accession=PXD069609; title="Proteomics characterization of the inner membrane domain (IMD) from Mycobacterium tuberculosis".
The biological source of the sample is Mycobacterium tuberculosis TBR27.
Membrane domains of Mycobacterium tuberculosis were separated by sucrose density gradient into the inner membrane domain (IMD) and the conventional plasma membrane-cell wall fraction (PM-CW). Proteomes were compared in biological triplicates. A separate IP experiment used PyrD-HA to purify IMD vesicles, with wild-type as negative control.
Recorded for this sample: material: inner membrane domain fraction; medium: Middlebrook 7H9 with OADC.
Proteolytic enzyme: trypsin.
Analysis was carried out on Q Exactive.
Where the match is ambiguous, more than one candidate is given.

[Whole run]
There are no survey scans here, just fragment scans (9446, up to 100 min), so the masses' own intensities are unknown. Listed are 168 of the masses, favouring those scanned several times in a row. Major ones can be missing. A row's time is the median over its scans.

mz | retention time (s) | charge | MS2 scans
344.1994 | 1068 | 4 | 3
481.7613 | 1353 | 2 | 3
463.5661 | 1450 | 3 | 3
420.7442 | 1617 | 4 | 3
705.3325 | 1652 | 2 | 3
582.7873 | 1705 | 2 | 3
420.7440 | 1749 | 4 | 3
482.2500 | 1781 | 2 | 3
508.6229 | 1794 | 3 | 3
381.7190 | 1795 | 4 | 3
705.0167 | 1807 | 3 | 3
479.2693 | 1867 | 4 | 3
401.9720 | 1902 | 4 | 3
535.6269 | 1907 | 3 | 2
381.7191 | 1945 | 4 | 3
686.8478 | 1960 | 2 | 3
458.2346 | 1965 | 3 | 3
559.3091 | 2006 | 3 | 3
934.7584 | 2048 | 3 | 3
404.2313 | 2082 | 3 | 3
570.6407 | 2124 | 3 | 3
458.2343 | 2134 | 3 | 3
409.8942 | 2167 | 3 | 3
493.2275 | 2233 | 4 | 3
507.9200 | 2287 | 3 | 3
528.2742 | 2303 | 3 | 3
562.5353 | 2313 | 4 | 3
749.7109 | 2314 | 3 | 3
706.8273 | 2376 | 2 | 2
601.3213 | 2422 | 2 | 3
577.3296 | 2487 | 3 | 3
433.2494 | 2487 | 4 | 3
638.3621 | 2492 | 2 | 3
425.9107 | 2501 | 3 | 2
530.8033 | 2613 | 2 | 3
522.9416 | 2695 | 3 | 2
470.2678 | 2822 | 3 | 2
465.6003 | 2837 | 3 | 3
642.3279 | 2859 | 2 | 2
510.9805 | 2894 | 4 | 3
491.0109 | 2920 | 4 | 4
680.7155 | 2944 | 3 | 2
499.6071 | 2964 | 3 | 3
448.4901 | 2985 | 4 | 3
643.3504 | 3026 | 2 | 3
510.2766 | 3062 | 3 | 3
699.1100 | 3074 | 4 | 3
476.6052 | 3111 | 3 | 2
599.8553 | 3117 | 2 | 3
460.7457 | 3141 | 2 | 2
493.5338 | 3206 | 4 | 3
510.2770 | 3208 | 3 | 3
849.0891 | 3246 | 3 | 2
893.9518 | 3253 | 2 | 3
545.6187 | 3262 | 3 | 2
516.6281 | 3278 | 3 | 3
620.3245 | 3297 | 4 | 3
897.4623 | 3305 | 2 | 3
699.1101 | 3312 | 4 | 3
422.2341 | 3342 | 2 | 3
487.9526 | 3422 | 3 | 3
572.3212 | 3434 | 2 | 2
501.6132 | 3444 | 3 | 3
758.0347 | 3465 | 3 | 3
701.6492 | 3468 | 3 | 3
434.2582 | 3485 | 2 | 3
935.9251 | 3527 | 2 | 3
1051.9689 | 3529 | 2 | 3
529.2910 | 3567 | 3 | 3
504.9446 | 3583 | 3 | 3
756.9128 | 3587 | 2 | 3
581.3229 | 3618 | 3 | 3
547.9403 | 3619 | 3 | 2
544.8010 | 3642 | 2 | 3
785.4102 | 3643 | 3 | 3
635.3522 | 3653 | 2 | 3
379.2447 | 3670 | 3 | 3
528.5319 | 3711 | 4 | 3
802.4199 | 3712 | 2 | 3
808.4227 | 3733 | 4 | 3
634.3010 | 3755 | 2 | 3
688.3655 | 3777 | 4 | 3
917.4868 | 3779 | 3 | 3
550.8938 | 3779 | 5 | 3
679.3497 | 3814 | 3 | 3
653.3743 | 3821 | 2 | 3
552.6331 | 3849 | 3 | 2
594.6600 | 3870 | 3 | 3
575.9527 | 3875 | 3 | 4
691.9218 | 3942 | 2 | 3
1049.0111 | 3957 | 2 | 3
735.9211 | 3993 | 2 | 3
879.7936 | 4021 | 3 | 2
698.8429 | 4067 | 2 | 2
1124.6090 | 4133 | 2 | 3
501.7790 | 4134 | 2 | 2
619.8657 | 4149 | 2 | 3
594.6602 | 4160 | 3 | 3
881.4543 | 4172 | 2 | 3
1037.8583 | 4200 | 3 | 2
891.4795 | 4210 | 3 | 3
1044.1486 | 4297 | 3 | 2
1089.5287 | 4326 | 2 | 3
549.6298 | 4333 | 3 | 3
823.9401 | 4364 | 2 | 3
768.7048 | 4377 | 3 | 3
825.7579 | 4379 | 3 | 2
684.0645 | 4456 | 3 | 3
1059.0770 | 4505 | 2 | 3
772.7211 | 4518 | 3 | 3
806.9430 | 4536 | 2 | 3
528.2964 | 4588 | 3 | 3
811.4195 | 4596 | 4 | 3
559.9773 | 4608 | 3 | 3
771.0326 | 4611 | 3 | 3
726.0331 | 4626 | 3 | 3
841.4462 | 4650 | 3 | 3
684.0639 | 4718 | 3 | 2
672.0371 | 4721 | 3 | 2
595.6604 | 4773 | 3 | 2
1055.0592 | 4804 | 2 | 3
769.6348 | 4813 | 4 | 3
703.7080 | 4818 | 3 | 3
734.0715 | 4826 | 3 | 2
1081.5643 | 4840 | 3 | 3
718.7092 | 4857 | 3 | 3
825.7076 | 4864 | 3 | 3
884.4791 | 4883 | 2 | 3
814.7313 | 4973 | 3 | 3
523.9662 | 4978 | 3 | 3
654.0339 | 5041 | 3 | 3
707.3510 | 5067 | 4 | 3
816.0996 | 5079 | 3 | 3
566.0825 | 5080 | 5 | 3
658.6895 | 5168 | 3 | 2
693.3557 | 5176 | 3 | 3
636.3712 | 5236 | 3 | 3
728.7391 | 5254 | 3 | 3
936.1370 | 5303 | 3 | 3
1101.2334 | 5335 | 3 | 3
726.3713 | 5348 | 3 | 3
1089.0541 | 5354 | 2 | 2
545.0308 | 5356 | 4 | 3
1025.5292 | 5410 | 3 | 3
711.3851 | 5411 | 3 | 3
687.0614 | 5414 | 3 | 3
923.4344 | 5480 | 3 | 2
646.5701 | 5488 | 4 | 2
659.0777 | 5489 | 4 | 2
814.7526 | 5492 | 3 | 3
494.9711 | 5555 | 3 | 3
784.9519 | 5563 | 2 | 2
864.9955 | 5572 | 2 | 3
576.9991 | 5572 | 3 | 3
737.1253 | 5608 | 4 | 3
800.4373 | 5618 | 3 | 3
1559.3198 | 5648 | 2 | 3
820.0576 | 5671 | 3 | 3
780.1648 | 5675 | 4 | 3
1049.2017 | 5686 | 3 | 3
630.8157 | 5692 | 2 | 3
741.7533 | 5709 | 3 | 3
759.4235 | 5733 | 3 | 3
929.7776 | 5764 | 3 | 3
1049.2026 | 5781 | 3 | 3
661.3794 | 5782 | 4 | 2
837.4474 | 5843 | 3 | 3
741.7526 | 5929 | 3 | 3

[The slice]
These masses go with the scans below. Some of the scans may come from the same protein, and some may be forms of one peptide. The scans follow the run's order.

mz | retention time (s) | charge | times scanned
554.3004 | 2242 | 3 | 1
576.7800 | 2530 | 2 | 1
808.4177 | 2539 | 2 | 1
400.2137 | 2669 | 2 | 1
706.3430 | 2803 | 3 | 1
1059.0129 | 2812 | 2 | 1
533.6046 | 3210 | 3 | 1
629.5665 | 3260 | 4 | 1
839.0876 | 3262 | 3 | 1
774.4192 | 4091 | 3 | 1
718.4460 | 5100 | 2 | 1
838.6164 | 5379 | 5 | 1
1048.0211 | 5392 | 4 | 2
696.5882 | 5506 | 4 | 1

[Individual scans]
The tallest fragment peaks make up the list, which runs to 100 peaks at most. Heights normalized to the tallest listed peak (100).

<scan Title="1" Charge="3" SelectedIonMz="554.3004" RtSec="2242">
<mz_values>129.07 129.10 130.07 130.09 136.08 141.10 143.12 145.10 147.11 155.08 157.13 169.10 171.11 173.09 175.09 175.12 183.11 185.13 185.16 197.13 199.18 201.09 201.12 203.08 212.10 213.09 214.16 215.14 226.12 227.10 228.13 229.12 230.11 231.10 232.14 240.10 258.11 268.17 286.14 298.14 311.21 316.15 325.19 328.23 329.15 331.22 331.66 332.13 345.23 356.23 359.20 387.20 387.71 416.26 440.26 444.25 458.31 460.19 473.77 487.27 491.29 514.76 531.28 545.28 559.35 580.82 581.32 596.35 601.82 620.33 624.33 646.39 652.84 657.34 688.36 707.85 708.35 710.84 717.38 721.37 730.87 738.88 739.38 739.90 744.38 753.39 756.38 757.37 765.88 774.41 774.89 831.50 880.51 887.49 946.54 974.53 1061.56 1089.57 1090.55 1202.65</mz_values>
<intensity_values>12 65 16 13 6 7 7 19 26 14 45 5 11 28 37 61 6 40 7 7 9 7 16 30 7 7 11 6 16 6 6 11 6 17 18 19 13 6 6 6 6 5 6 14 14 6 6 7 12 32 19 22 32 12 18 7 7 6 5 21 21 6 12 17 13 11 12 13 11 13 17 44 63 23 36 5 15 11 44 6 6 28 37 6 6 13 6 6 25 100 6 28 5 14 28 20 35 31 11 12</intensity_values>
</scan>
Likeliest peptide: LATAGSVDDGKSTLIGR
How sure: very high
From: Bifunctional enzyme CysN/CysC (cysNC, P9WNM5)
Identified fragments:
175.12,y1 +R
232.14,y2 +G
345.23,y3 +I
458.31,y4 +L
559.35,y5 +T
646.39,y6 +S
831.50,y8 +GK
416.26,y8(2+)
946.54,y9 +D
473.77,y9(2+)
1061.56,y10 +D
531.28,y10(2+)
580.82,y11(2+) +V
624.33,y12(2+) +S
652.84,y13(2+) +G
688.36,y14(2+) +A
738.88,y15(2+) +T
774.41,y16(2+) +A
185.13,b2 +LA
765.88,y16-NH3(2+)
268.17,b3-H2O
157.13,a2
212.10,int(TAG-H2O)
230.11,int(TAG)
581.32,y11(2+) iso1
739.38,y15(2+) iso1
739.90,y15(2+) iso2

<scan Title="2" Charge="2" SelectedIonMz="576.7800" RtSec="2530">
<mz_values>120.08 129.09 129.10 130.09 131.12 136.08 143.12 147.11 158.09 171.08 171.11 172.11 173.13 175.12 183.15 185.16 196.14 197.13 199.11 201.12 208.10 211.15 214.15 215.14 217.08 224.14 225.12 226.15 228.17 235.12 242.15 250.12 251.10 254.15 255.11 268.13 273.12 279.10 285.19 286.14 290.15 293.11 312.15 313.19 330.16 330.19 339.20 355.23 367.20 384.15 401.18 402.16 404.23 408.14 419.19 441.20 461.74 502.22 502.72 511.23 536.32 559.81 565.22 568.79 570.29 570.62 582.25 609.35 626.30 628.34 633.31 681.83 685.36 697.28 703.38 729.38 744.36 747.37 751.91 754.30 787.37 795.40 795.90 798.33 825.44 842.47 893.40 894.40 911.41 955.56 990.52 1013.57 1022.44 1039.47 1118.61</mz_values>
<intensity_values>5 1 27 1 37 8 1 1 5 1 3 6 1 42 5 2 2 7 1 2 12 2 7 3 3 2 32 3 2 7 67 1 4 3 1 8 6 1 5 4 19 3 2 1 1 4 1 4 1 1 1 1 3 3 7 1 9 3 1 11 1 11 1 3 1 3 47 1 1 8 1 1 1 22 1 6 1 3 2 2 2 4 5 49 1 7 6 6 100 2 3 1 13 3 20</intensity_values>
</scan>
Likeliest peptide: LQLTDYEDR
How sure: very high
From: Uncharacterized protein Rv0966c (Rv0966c, P9WKM1) (or a close relative)
Identified fragments:
175.12,y1 +R
290.15,y2 +D
419.19,y3 +E
582.25,y4 +Y
697.28,y5 +D
798.33,y6 +T
911.41,y7 +L
1039.47,y8 +Q
242.15,b2 +LQ
355.23,b3 +L
158.09,y1-NH3
273.12,y2-NH3
401.18,y3-H2O
402.16,y3-NH3
565.22,y4-NH3
893.40,y7-H2O
1022.44,y8-NH3
511.23,y8-H2O(2+)
224.14,b2-H2O
225.12,b2-NH3
214.15,a2
197.13,int(LT-H2O)
215.14,int(LT)
217.08,int(TD)
251.10,int(DY-CO)
279.10,int(DY)
293.11,int(YE)
408.14,int(DYE)
136.08,immonium Y
894.40,y7-H2O iso1

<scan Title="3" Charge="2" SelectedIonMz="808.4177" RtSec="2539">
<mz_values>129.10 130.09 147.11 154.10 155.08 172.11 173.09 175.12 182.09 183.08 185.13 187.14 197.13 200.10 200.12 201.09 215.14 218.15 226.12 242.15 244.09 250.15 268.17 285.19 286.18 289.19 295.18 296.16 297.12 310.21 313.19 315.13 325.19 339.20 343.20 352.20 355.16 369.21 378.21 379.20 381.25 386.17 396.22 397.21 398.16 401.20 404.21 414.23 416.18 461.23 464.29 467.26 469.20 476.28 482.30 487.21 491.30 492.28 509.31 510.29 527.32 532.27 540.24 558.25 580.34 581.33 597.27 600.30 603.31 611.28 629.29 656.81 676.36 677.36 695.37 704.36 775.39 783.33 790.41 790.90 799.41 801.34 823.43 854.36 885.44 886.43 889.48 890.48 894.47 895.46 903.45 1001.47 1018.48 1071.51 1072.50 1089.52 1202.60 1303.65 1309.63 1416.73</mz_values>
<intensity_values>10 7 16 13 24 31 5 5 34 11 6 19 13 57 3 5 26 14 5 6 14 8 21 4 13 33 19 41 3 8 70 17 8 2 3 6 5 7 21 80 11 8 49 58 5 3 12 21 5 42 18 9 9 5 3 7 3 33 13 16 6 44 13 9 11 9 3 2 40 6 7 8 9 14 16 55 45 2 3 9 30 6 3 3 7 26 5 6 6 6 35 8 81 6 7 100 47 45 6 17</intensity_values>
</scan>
Likeliest peptide: QALTLADQATAAGDAAK
How sure: very high
From: PspA protein (pspA, P9WHP5)
Identified fragments:
147.11,y1 +K
218.15,y2 +A
289.19,y3 +A
404.21,y4 +D
461.23,y5 +G
532.27,y6 +A
603.31,y7 +A
704.36,y8 +T
775.39,y9 +A
903.45,y10 +Q
1018.48,y11 +D
1089.52,y12 +A
1202.60,y13 +L
1303.65,y14 +T
1416.73,y15 +L
200.10,b2 +QA
313.19,b3 +L
414.23,b4 +T
527.32,b5 +L
129.10,y1-H2O
130.09,y1-NH3
379.20,y9-H2O(2+)
885.44,y10-H2O
886.43,y10-NH3
1071.51,y12-H2O
182.09,b2-H2O
183.08,b2-NH3
295.18,b3-H2O
296.16,b3-NH3
396.22,b4-H2O
397.21,b4-NH3
509.31,b5-H2O
510.29,b5-NH3
580.34,b6-H2O
581.33,b6-NH3
695.37,b7-H2O
823.43,b8-H2O
894.47,b9-H2O
895.46,b9-NH3
1309.63,b14-H2O
172.11,a2
285.19,a3
799.41,precursor-H2O(2+)
155.08,int(AT-H2O)
173.09,int(AT)
185.13,int(AL)
187.14,int(LT-CO)
197.13,int(LT-H2O)
215.14,int(LT)
244.09,int(DQ)
268.17,int(ALT-H2O)
286.18,int(ALT)
315.13,int(ADQ)
386.17,int(ADQA)
401.20,int(TLAD)
416.18,int(DQAT)
1072.50,y12-H2O iso1

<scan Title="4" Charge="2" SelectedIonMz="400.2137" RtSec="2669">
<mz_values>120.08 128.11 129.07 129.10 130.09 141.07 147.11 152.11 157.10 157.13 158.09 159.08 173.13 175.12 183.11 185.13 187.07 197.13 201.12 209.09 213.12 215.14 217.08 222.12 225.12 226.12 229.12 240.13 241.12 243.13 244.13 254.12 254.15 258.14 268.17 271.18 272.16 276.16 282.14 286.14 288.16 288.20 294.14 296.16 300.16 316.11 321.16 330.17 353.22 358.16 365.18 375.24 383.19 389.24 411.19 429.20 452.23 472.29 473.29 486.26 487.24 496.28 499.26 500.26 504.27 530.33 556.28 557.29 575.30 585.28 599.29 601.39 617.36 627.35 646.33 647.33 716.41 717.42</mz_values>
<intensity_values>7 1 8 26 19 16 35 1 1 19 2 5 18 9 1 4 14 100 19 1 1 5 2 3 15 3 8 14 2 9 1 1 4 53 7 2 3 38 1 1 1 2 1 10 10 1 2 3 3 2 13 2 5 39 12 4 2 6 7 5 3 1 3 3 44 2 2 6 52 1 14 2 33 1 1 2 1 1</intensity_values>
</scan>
Likeliest peptide: (pyro)-QLADIEK
How sure: very high
From: PspA protein (pspA, P9WHP5)
Identified fragments:
147.11,y1 +K
276.16,y2 +E
389.24,y3 +I
504.27,y4 +D
575.30,y5 +A
288.16,y5(2+)
225.12,b2 +(pyro)-QL
296.16,b3 +A
411.19,b4 +D
129.10,y1-H2O
130.09,y1-NH3
258.14,y2-H2O
486.26,y4-H2O
487.24,y4-NH3
557.29,y5-H2O
197.13,a2
268.17,a3
383.19,a4
157.13,int(LA-CO)
159.08,int(AD-CO)
185.13,int(LA)
187.07,int(AD)
201.12,int(DI-CO)
215.14,int(IE-CO)
229.12,int(DI)
243.13,int(IE)
300.16,int(LAD)
358.16,int(DIE)
429.20,int(ADIE)
244.13,int(IE) iso1

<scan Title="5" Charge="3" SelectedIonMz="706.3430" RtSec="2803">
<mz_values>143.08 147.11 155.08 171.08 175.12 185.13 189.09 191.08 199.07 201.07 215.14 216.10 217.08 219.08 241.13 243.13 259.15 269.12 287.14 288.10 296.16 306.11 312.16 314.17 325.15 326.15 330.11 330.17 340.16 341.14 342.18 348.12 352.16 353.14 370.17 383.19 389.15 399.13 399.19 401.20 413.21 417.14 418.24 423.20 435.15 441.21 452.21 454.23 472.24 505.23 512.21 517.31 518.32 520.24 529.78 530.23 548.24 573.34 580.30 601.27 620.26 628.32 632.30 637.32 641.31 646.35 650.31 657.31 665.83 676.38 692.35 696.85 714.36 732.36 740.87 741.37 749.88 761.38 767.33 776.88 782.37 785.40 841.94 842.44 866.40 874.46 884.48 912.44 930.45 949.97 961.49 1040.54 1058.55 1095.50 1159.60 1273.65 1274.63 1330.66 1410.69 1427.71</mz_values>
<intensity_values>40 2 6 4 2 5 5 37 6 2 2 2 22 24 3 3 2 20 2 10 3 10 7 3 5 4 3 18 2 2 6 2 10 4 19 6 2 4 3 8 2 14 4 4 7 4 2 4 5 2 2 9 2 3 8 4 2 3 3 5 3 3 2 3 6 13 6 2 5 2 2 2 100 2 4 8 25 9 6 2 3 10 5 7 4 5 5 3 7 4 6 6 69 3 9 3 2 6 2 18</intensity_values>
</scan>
Likeliest peptide: SMSELAAPGNTPSLDEVRDK
How sure: very high
From: PspA protein (pspA, P9WHP5)
Identified fragments:
147.11,y1 +K
418.24,y3 +RD
517.31,y4 +V
646.35,y5 +E
761.38,y6 +D
874.46,y7 +L
961.49,y8 +S
1058.55,y9 +P
529.78,y9(2+)
1159.60,y10 +T
580.30,y10(2+)
1273.65,y11 +N
637.32,y11(2+)
1330.66,y12 +G
665.83,y12(2+)
1427.71,y13 +P
714.36,y13(2+)
749.88,y14(2+) +A
785.40,y15(2+) +A
841.94,y16(2+) +L
949.97,y18(2+) +SE
219.08,b2 +SM
306.11,b3 +S
435.15,b4 +E
548.24,b5 +L
1040.54,y9-H2O
657.31,y12-NH3(2+)
1410.69,y13-NH3
740.87,y14-H2O(2+)
741.37,y14-NH3(2+)
776.88,y15-NH3(2+)
201.07,b2-H2O
288.10,b3-H2O
417.14,b4-H2O
530.23,b5-H2O
601.27,b6-H2O
191.08,a2
520.24,a5
143.08,int(AA)
155.08,int(PG)
185.13,int(LA)
189.09,int(SE-CO)
199.07,int(SE-H2O)
215.14,int(EL-CO)
216.10,int(NT)
217.08,int(SE)
243.13,int(EL)
269.12,int(PGN)
296.16,int(ELA-H2O)
312.16,int(SEL-H2O)
314.17,int(ELA)
330.11,int(MSE-H2O)
330.17,int(SEL)
340.16,int(APGN)
348.12,int(MSE)
370.17,int(PGNT)
401.20,int(SELA)
413.21,int(PSLD)
641.31,int(PSLDEV)
842.44,y16(2+) iso1
1274.63,y11 iso1

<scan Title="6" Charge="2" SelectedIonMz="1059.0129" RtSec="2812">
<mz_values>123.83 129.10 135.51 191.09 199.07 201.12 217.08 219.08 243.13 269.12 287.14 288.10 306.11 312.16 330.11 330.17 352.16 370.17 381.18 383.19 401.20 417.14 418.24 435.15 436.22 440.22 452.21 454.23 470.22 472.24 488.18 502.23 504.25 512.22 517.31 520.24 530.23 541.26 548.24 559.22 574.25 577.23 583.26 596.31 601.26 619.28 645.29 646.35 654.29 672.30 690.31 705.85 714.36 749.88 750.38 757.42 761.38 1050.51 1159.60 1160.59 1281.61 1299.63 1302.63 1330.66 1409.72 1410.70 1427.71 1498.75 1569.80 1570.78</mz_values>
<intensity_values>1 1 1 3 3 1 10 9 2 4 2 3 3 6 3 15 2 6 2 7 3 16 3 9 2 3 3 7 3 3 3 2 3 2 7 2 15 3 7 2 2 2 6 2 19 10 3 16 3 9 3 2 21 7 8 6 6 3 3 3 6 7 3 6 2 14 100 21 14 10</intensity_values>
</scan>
Same neutral mass as scan 5, in a different charge state and at about the same time. Shared peaks include that scan's y4, y5, y6, y10, y12, y13, y13(2+) and y14(2+).
Likeliest peptide: SMSELAAPGNTPSLDEVRDK
How sure: very high
From: PspA protein (pspA, P9WHP5)
Identified fragments:
418.24,y3 +RDK
517.31,y4 +V
646.35,y5 +E
761.38,y6 +D
1159.60,y10
1330.66,y12 +GN
1427.71,y13 +P
714.36,y13(2+)
1498.75,y14 +A
749.88,y14(2+)
1569.80,y15 +A
219.08,b2 +SM
306.11,b3 +S
435.15,b4 +E
548.24,b5 +L
619.28,b6 +A
690.31,b7 +A
129.10,y1-H2O
1409.72,y13-H2O
1410.70,y13-NH3
705.85,y13-NH3(2+)
288.10,b3-H2O
417.14,b4-H2O
530.23,b5-H2O
601.26,b6-H2O
672.30,b7-H2O
191.09,a2
520.24,a5
1050.51,precursor-NH3(2+)
199.07,int(SE-H2O)
201.12,int(SL)
217.08,int(SE)
243.13,int(EL)
269.12,int(PGN)
312.16,int(SEL-H2O)
330.17,int(SEL)
370.17,int(PGNT)
401.20,int(SELA)
750.38,y14(2+) iso1
1160.59,y10 iso1
1570.78,y15 iso1

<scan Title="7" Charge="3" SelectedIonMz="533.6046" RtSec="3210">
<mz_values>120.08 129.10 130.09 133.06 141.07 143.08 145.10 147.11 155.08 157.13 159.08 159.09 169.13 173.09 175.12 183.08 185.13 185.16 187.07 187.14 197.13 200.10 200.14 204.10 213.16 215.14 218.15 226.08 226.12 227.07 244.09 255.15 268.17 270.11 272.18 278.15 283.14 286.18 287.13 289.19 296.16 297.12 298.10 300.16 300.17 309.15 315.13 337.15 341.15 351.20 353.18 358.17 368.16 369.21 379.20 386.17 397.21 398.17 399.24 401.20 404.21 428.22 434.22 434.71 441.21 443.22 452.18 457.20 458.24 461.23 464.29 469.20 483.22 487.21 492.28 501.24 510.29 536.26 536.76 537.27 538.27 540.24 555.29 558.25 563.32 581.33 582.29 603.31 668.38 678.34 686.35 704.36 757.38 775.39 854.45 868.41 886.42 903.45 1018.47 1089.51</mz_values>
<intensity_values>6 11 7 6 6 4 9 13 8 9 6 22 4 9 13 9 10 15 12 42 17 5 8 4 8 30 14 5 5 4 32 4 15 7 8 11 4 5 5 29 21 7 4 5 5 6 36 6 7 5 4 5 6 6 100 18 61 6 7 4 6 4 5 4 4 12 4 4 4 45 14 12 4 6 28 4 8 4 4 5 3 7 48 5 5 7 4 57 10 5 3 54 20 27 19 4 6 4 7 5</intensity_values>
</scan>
Compared with scan 3, this peptide measures about 17.03 Da lighter. The peaks in common include that scan's y4, y5, y7, y8, y9, y10, y11 and y12. Shifted by that mass: that scan's b2 to 183.08, b3 to 296.16, b4 to 397.21, b5 to 510.29.
Likeliest peptide: (pyro)-QALTLADQATAAGDAAK
How sure: very high
From: PspA protein (pspA, P9WHP5)
Identified fragments:
147.11,y1 +K
218.15,y2 +A
289.19,y3 +A
145.10,y3(2+)
404.21,y4 +D
461.23,y5 +G
603.31,y7 +AA
704.36,y8 +T
775.39,y9 +A
903.45,y10 +Q
1018.47,y11 +D
1089.51,y12 +A
183.08,b2 +(pyro)-QA
296.16,b3 +L
397.21,b4 +T
510.29,b5 +L
581.33,b6 +A
129.10,y1-H2O
130.09,y1-NH3
200.14,y2-H2O
443.22,y5-H2O
686.35,y8-H2O
757.38,y9-H2O
886.42,y10-NH3
536.26,y12-H2O(2+)
278.15,b3-H2O
379.20,b4-H2O
492.28,b5-H2O
563.32,b6-H2O
678.34,b7-H2O
155.08,a2
268.17,a3
369.21,a4
143.08,int(AA)
157.13,int(AL-CO)
159.08,int(AD-CO)
173.09,int(AT)
185.13,int(AL)
187.07,int(AD)
187.14,int(LT-CO)
197.13,int(LT-H2O)
200.10,int(QA)
215.14,int(LT)
244.09,int(DQ)
286.18,int(ALT)
300.16,int(LAD)
315.13,int(ADQ)
386.17,int(ADQA)
401.20,int(TLAD)
428.22,int(LADQ)
536.76,y12-H2O(2+) iso1
Likely co-fragmented peptide: VIWLPPADR, 2+, precursor 533.81. Ions: y1 175.12, b2 213.16, b3 399.24, y4 458.24, y5 555.29, y6 668.38, y7 854.45

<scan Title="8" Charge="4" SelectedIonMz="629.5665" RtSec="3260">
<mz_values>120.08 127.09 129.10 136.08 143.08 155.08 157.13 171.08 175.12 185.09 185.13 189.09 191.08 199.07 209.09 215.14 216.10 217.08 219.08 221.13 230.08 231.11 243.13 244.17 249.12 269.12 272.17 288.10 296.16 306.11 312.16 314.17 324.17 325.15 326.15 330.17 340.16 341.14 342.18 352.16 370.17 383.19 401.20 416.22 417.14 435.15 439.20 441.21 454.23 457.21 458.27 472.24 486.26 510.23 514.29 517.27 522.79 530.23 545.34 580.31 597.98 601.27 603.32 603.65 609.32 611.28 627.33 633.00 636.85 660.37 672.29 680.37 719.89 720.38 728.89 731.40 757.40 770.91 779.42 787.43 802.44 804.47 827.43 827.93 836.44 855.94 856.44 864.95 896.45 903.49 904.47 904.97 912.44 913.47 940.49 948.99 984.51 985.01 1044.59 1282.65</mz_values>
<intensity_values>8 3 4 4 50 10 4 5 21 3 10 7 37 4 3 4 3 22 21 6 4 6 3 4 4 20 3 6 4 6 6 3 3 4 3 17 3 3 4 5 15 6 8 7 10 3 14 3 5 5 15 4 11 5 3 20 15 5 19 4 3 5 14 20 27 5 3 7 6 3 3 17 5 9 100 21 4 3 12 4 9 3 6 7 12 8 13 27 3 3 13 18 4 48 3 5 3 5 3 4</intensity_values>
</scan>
Relative to scan 6, this peptide measures about 398.23 Da heavier. The peaks in common include that scan's b2, b3 and b4. Shifted by that mass, divided by the ion's charge: that scan's y5 to 1044.59 (y8 here), y13(2+) to 913.47 (y16(2+) here), y14(2+) to 948.99 (y17(2+) here).
Likeliest peptide: SMSELAAPGNTPSLDEVRDKIER
How sure: very high
From: PspA protein (pspA, P9WHP5)
Identified fragments:
175.12,y1 +R
545.34,y4 +KIE
660.37,y5 +D
458.27,y7(2+) +VR
1044.59,y8 +E
522.79,y8(2+)
580.31,y9(2+) +D
636.85,y10(2+) +L
680.37,y11(2+) +S
728.89,y12(2+) +P
486.26,y12(3+)
779.42,y13(2+) +T
836.44,y14(2+) +N
864.95,y15(2+) +G
913.47,y16(2+) +P
609.32,y16(3+)
948.99,y17(2+) +A
633.00,y17(3+)
984.51,y18(2+) +A
219.08,b2 +SM
306.11,b3 +S
435.15,b4 +E
514.29,y8-NH3(2+)
719.89,y12-H2O(2+)
720.38,y12-NH3(2+)
770.91,y13-NH3(2+)
827.43,y14-H2O(2+)
827.93,y14-NH3(2+)
855.94,y15-H2O(2+)
856.44,y15-NH3(2+)
904.47,y16-H2O(2+)
904.97,y16-NH3(2+)
288.10,b3-H2O
417.14,b4-H2O
530.23,b5-H2O
601.27,b6-H2O
191.08,a2
127.09,int(PG-CO)
143.08,int(AA)
155.08,int(PG)
157.13,int(LA-CO)
185.09,int(PS)
185.13,int(LA)
189.09,int(SE-CO)
199.07,int(SE-H2O)
215.14,int(EL-CO)
216.10,int(NT)
217.08,int(SE)
243.13,int(EL)
269.12,int(PGN)
296.16,int(ELA-H2O)
312.16,int(SEL-H2O)
314.17,int(ELA)
330.17,int(SEL)
340.16,int(APGN)
370.17,int(PGNT)
401.20,int(SELA)
985.01,y18(2+) iso1

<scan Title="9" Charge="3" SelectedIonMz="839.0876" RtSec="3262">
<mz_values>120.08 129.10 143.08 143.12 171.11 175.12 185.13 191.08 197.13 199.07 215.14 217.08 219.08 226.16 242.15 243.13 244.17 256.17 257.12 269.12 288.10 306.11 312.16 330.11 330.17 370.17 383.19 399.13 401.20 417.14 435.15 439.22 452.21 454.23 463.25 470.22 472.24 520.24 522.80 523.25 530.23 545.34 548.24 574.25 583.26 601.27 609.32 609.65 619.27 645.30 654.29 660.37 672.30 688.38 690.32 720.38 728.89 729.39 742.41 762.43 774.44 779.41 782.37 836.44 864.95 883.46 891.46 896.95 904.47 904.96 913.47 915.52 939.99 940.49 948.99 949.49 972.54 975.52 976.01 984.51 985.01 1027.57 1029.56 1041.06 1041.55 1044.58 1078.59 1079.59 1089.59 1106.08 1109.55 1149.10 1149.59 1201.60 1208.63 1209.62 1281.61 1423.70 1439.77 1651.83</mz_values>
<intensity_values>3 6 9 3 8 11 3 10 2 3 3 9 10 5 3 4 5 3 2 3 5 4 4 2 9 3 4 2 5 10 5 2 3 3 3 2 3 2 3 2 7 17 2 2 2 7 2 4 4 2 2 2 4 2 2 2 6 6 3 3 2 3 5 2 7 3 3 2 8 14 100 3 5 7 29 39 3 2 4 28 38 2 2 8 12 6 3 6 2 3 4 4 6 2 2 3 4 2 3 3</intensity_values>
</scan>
Same neutral mass as scan 8, in a different charge state and at about the same time. Shared peaks include scan 8's y8(2+), y12(2+), y13(2+), y14(2+), y15(2+), y16(2+), y17(2+) and y18(2+).
Likeliest peptide: SMSELAAPGNTPSLDEVRDKIER
How sure: very high
From: PspA protein (pspA, P9WHP5)
Identified fragments:
175.12,y1 +R
545.34,y4 +KIE
660.37,y5 +D
1044.58,y8 +EVR
522.80,y8(2+)
728.89,y12(2+)
779.41,y13(2+) +T
836.44,y14(2+) +N
864.95,y15(2+) +G
913.47,y16(2+) +P
948.99,y17(2+) +A
984.51,y18(2+) +A
1041.06,y19(2+) +L
219.08,b2 +SM
306.11,b3 +S
435.15,b4 +E
548.24,b5 +L
619.27,b6 +A
690.32,b7 +A
720.38,y12-NH3(2+)
904.47,y16-H2O(2+)
904.96,y16-NH3(2+)
939.99,y17-H2O(2+)
940.49,y17-NH3(2+)
975.52,y18-H2O(2+)
976.01,y18-NH3(2+)
288.10,b3-H2O
417.14,b4-H2O
530.23,b5-H2O
601.27,b6-H2O
672.30,b7-H2O
191.08,a2
520.24,a5
143.08,int(AA)
185.13,int(LA)
199.07,int(SE-H2O)
215.14,int(EL-CO)
217.08,int(SE)
243.13,int(EL)
256.17,int(LAA)
269.12,int(PGN)
312.16,int(SEL-H2O)
330.17,int(SEL)
370.17,int(PGNT)
401.20,int(SELA)
729.39,y12(2+) iso1
949.49,y17(2+) iso1
985.01,y18(2+) iso1
1041.55,y19(2+) iso1

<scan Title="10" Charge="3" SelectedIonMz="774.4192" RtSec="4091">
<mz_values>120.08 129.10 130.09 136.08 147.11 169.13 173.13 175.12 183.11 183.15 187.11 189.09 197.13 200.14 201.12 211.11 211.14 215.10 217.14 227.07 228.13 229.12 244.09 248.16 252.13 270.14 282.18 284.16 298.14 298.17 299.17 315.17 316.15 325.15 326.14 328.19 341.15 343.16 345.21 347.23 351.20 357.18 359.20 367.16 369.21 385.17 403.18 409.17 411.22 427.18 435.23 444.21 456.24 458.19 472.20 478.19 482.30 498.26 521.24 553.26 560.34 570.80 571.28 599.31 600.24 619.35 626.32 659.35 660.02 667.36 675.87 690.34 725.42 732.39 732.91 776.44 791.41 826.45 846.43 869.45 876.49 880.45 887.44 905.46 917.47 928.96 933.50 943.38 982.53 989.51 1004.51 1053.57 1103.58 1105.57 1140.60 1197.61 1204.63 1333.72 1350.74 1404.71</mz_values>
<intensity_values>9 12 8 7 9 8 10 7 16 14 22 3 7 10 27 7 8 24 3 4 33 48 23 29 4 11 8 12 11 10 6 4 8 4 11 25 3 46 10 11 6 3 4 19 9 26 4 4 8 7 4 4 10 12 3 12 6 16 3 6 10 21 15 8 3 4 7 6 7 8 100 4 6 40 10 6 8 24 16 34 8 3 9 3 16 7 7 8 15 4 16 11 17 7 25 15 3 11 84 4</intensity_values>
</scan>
Likeliest peptide: LDVQDVTSIPISALHGDNVVTK
How sure: very high
From: Bifunctional enzyme CysN/CysC (cysNC, P9WNM5)
Identified fragments:
147.11,y1 +K
248.16,y2 +T
347.23,y3 +V
560.34,y5 +NV
732.39,y7 +GD
869.45,y8 +H
435.23,y8(2+)
982.53,y9 +L
1053.57,y10 +A
1140.60,y11 +S
570.80,y11(2+)
1350.74,y13 +PI
675.87,y13(2+)
826.45,y16(2+) +TSI
933.50,y18(2+) +DV
229.12,b2 +LD
328.19,b3 +V
456.24,b4 +Q
129.10,y1-H2O
130.09,y1-NH3
1333.72,y13-NH3
667.36,y13-NH3(2+)
211.11,b2-H2O
553.26,b5-H2O
201.12,a2
183.15,int(IP-CO)
187.11,int(DV-CO)
189.09,int(TS)
200.14,int(VQ-CO)
211.14,int(IP)
215.10,int(DV)
228.13,int(VQ)
244.09,int(QD)
298.14,int(DVT-H2O)
298.17,int(SIP)
316.15,int(DVT)
343.16,int(DVQ)
369.21,int(PISA)
403.18,int(DVTS)
444.21,int(QDVT)
458.19,int(DVQD)
482.30,int(PISAL)
619.35,int(PISALH)

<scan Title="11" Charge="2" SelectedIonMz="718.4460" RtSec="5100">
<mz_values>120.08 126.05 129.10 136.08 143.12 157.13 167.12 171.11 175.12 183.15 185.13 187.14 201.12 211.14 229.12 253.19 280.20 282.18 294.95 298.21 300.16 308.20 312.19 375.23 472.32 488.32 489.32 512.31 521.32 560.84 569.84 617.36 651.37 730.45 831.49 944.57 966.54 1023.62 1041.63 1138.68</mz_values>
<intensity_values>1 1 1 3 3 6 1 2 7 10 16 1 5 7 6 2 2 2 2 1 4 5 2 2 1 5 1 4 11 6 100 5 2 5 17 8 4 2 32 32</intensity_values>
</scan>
Likeliest peptide: LALPPLTLEILSR
How sure: high
Identified fragments:
175.12,y1 +R
375.23,y3 +LS
488.32,y4 +I
617.36,y5 +E
730.45,y6 +L
831.49,y7 +T
944.57,y8 +L
1041.63,y9 +P
521.32,y9(2+)
1138.68,y10 +P
569.84,y10(2+)
185.13,b2 +LA
298.21,b3 +L
1023.62,y9-H2O
512.31,y9-H2O(2+)
560.84,y10-H2O(2+)
167.12,b2-H2O
280.20,b3-H2O
157.13,a2
183.15,int(LP-CO)
201.12,int(LS)
211.14,int(LP)
282.18,int(ALP)
308.20,int(LPP)
312.19,int(PLT)
651.37,int(PPLTLE)
489.32,y4 iso1

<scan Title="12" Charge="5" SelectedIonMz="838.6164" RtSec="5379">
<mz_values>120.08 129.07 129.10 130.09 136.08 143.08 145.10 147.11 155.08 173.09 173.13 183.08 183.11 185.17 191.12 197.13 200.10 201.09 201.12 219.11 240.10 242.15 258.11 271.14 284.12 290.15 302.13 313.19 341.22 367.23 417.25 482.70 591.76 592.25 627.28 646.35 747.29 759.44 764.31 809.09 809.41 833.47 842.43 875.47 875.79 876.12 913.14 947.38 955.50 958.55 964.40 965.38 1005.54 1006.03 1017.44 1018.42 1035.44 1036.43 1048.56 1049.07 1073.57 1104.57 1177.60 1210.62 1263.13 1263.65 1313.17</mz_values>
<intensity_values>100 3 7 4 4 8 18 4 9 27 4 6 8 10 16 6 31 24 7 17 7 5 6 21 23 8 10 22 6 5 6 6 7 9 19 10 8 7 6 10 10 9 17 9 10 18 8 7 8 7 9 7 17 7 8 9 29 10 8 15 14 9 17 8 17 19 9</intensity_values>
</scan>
Likeliest peptide: ATEYNNAAEAFAAQLVTAEQSVEDLKTLHDQALSAAAQAK
How sure: high
From: PspA protein (pspA, P9WHP5)
Identified fragments:
147.11,y1 +K
417.25,y4 +AQA
646.35,y7 +SAA
759.44,y8 +L
958.55,y10 +QA
1073.57,y11 +D
1210.62,y12 +H
833.47,y16(2+)
955.50,y18(2+) +ED
1048.56,y20(2+) +SV
1263.13,y24(2+)
842.43,y24(3+)
875.47,y25(3+) +V
913.14,y26(3+) +L
173.09,b2 +AT
302.13,b3 +E
764.31,b7
964.40,b9 +AE
1035.44,b10 +A
129.10,y1-H2O
130.09,y1-NH3
201.12,y2-NH3
155.08,b2-H2O
284.12,b3-H2O
747.29,b7-NH3
947.38,b9-NH3
1017.44,b10-H2O
1018.42,b10-NH3
145.10,a2
143.08,int(AA)
183.08,int(AE-H2O)
191.12,int(AF-CO)
200.10,int(AQ)
201.09,int(AE)
219.11,int(AF)
240.10,int(EQ-H2O)
242.15,int(QL)
258.11,int(EQ)
271.14,int(AAQ)
290.15,int(AFA)
313.19,int(AQL)
341.22,int(QLV)
120.08,immonium F
136.08,immonium Y
875.79,y25(3+) iso1
876.12,y25(3+) iso2
1036.43,b10 iso1
1049.07,y20(2+) iso1
1263.65,y24(2+) iso1

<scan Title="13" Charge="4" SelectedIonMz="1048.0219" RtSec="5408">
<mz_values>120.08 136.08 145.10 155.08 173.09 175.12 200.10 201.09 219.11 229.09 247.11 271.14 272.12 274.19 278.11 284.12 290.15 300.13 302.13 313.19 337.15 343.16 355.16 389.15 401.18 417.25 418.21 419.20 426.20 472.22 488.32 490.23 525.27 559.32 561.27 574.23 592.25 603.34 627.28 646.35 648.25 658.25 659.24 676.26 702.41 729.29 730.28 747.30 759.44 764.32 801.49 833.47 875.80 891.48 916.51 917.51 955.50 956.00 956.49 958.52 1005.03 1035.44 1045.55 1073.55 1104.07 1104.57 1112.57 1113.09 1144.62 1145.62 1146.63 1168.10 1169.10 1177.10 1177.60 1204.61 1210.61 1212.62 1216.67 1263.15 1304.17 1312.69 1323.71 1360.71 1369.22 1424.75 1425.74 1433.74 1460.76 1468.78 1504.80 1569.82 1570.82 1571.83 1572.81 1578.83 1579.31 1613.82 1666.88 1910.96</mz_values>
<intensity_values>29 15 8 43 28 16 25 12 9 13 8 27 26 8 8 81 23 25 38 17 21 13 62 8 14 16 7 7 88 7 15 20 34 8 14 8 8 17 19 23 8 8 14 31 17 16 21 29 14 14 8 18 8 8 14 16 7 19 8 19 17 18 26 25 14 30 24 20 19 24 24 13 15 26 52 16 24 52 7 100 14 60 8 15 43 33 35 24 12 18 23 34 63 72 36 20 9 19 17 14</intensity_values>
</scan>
The same neutral mass as scan 12, in a different charge state and at about the same time. Shared peaks include that scan's y4, y7, y8, y11, y12, y16(2+), y18(2+) and y24(2+).
Likeliest peptide: ATEYNNAAEAFAAQLVTAEQSVEDLKTLHDQALSAAAQAK
How sure: very high
From: PspA protein (pspA, P9WHP5)
Identified fragments:
417.25,y4
559.32,y6 +AA
646.35,y7 +S
759.44,y8 +L
958.52,y10 +QA
1073.55,y11 +D
1210.61,y12 +H
1323.71,y13 +L
1424.75,y14 +T
833.47,y16(2+) +LK
955.50,y18(2+) +ED
1005.03,y19(2+) +V
1112.57,y21(2+) +QS
1177.10,y22(2+) +E
1212.62,y23(2+) +A
1263.15,y24(2+) +T
1312.69,y25(2+) +V
1369.22,y26(2+) +L
1468.78,y28(2+) +AQ
173.09,b2 +AT
302.13,b3 +E
764.32,b7
1035.44,b10 +AEA
1104.07,y21-NH3(2+)
1168.10,y22-H2O(2+)
1304.17,y25-NH3(2+)
1360.71,y26-NH3(2+)
155.08,b2-H2O
284.12,b3-H2O
676.26,b6-NH3
747.30,b7-NH3
145.10,a2
200.10,int(AQ)
201.09,int(AE)
219.11,int(AF)
229.09,int(NN)
271.14,int(AAQ)
272.12,int(AAE)
278.11,int(YN)
290.15,int(AFA)
300.13,int(NNA)
313.19,int(AQL)
343.16,int(AAEA)
418.21,int(FAAQ)
419.20,int(AEAF)
120.08,immonium F
136.08,immonium Y
1104.57,y21-NH3(2+) iso1
1113.09,y21(2+) iso1
1177.60,y22(2+) iso1
1425.74,y14 iso1

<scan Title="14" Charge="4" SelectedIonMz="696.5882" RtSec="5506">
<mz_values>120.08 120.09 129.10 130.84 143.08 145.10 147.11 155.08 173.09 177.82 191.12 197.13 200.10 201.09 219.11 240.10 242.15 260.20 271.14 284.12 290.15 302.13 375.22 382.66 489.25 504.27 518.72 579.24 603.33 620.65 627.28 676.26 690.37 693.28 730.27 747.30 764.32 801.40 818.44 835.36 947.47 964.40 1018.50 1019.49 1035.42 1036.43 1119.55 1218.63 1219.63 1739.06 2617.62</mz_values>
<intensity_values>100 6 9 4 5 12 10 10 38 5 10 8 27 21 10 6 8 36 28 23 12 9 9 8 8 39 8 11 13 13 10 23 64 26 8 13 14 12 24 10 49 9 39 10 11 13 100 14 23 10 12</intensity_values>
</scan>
Compared with scan 12, the neutral mass is about 1405.72 Da lighter. Shared peaks include scan 12's b2, b3, b7, b9, b10 and y1.
Likeliest peptide: ATEYNNAAEAFAAQLVTAEQSVEDLK
How sure: very high
From: PspA protein (pspA, P9WHP5)
Identified fragments:
147.11,y1 +K
260.20,y2 +L
375.22,y3 +D
504.27,y4 +E
603.33,y5 +V
690.37,y6 +S
818.44,y7 +Q
947.47,y8 +E
1018.50,y9 +A
1119.55,y10 +T
1218.63,y11 +V
801.40,y15(2+)
173.09,b2 +AT
302.13,b3 +E
579.24,b5 +YN
693.28,b6 +N
764.32,b7 +A
835.36,b8 +A
964.40,b9 +E
1035.42,b10 +A
129.10,y1-H2O
155.08,b2-H2O
284.12,b3-H2O
676.26,b6-NH3
747.30,b7-NH3
145.10,a2
143.08,int(AA)
191.12,int(AF-CO)
200.10,int(AQ)
201.09,int(AE)
219.11,int(AF)
242.15,int(QL)
271.14,int(AAQ)
290.15,int(AFA)
120.08,immonium F
1019.49,y9 iso1
1036.43,b10 iso1

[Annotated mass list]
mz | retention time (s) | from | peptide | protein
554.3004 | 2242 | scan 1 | LATAGSVDDGKSTLIGR | cysNC
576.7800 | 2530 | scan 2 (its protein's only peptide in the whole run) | LQLTDYEDR | Rv0966c (or a close relative) (rests on one peptide)
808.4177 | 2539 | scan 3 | QALTLADQATAAGDAAK | pspA
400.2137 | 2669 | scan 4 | (pyro)-QLADIEK | pspA
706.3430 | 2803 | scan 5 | SMSELAAPGNTPSLDEVRDK | pspA
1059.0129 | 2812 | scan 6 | SMSELAAPGNTPSLDEVRDK | pspA
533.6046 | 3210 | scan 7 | (pyro)-QALTLADQATAAGDAAK | pspA
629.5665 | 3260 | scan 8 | SMSELAAPGNTPSLDEVRDKIER | pspA
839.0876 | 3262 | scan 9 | SMSELAAPGNTPSLDEVRDKIER | pspA
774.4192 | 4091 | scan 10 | LDVQDVTSIPISALHGDNVVTK | cysNC
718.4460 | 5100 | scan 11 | LALPPLTLEILSR | -
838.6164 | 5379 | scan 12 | ATEYNNAAEAFAAQLVTAEQSVEDLKTLHDQALSAAAQAK | pspA
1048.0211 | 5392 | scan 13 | ATEYNNAAEAFAAQLVTAEQSVEDLKTLHDQALSAAAQAK | pspA
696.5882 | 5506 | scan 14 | ATEYNNAAEAFAAQLVTAEQSVEDLK | pspA

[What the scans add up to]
- Scans 1 and 10: 2 peptides of Bifunctional enzyme CysN/CysC (cysNC, P9WNM5). These scans cover residues 7-23 and 169-190 of its 614 residues.
- Scans 3, 4, 5, 6, 7, 8, 9, 12, 13 and 14: 6 peptides of PspA protein (pspA, P9WHP5). These scans cover residues 65-71, 78-134 and 173-195 of its 270 residues.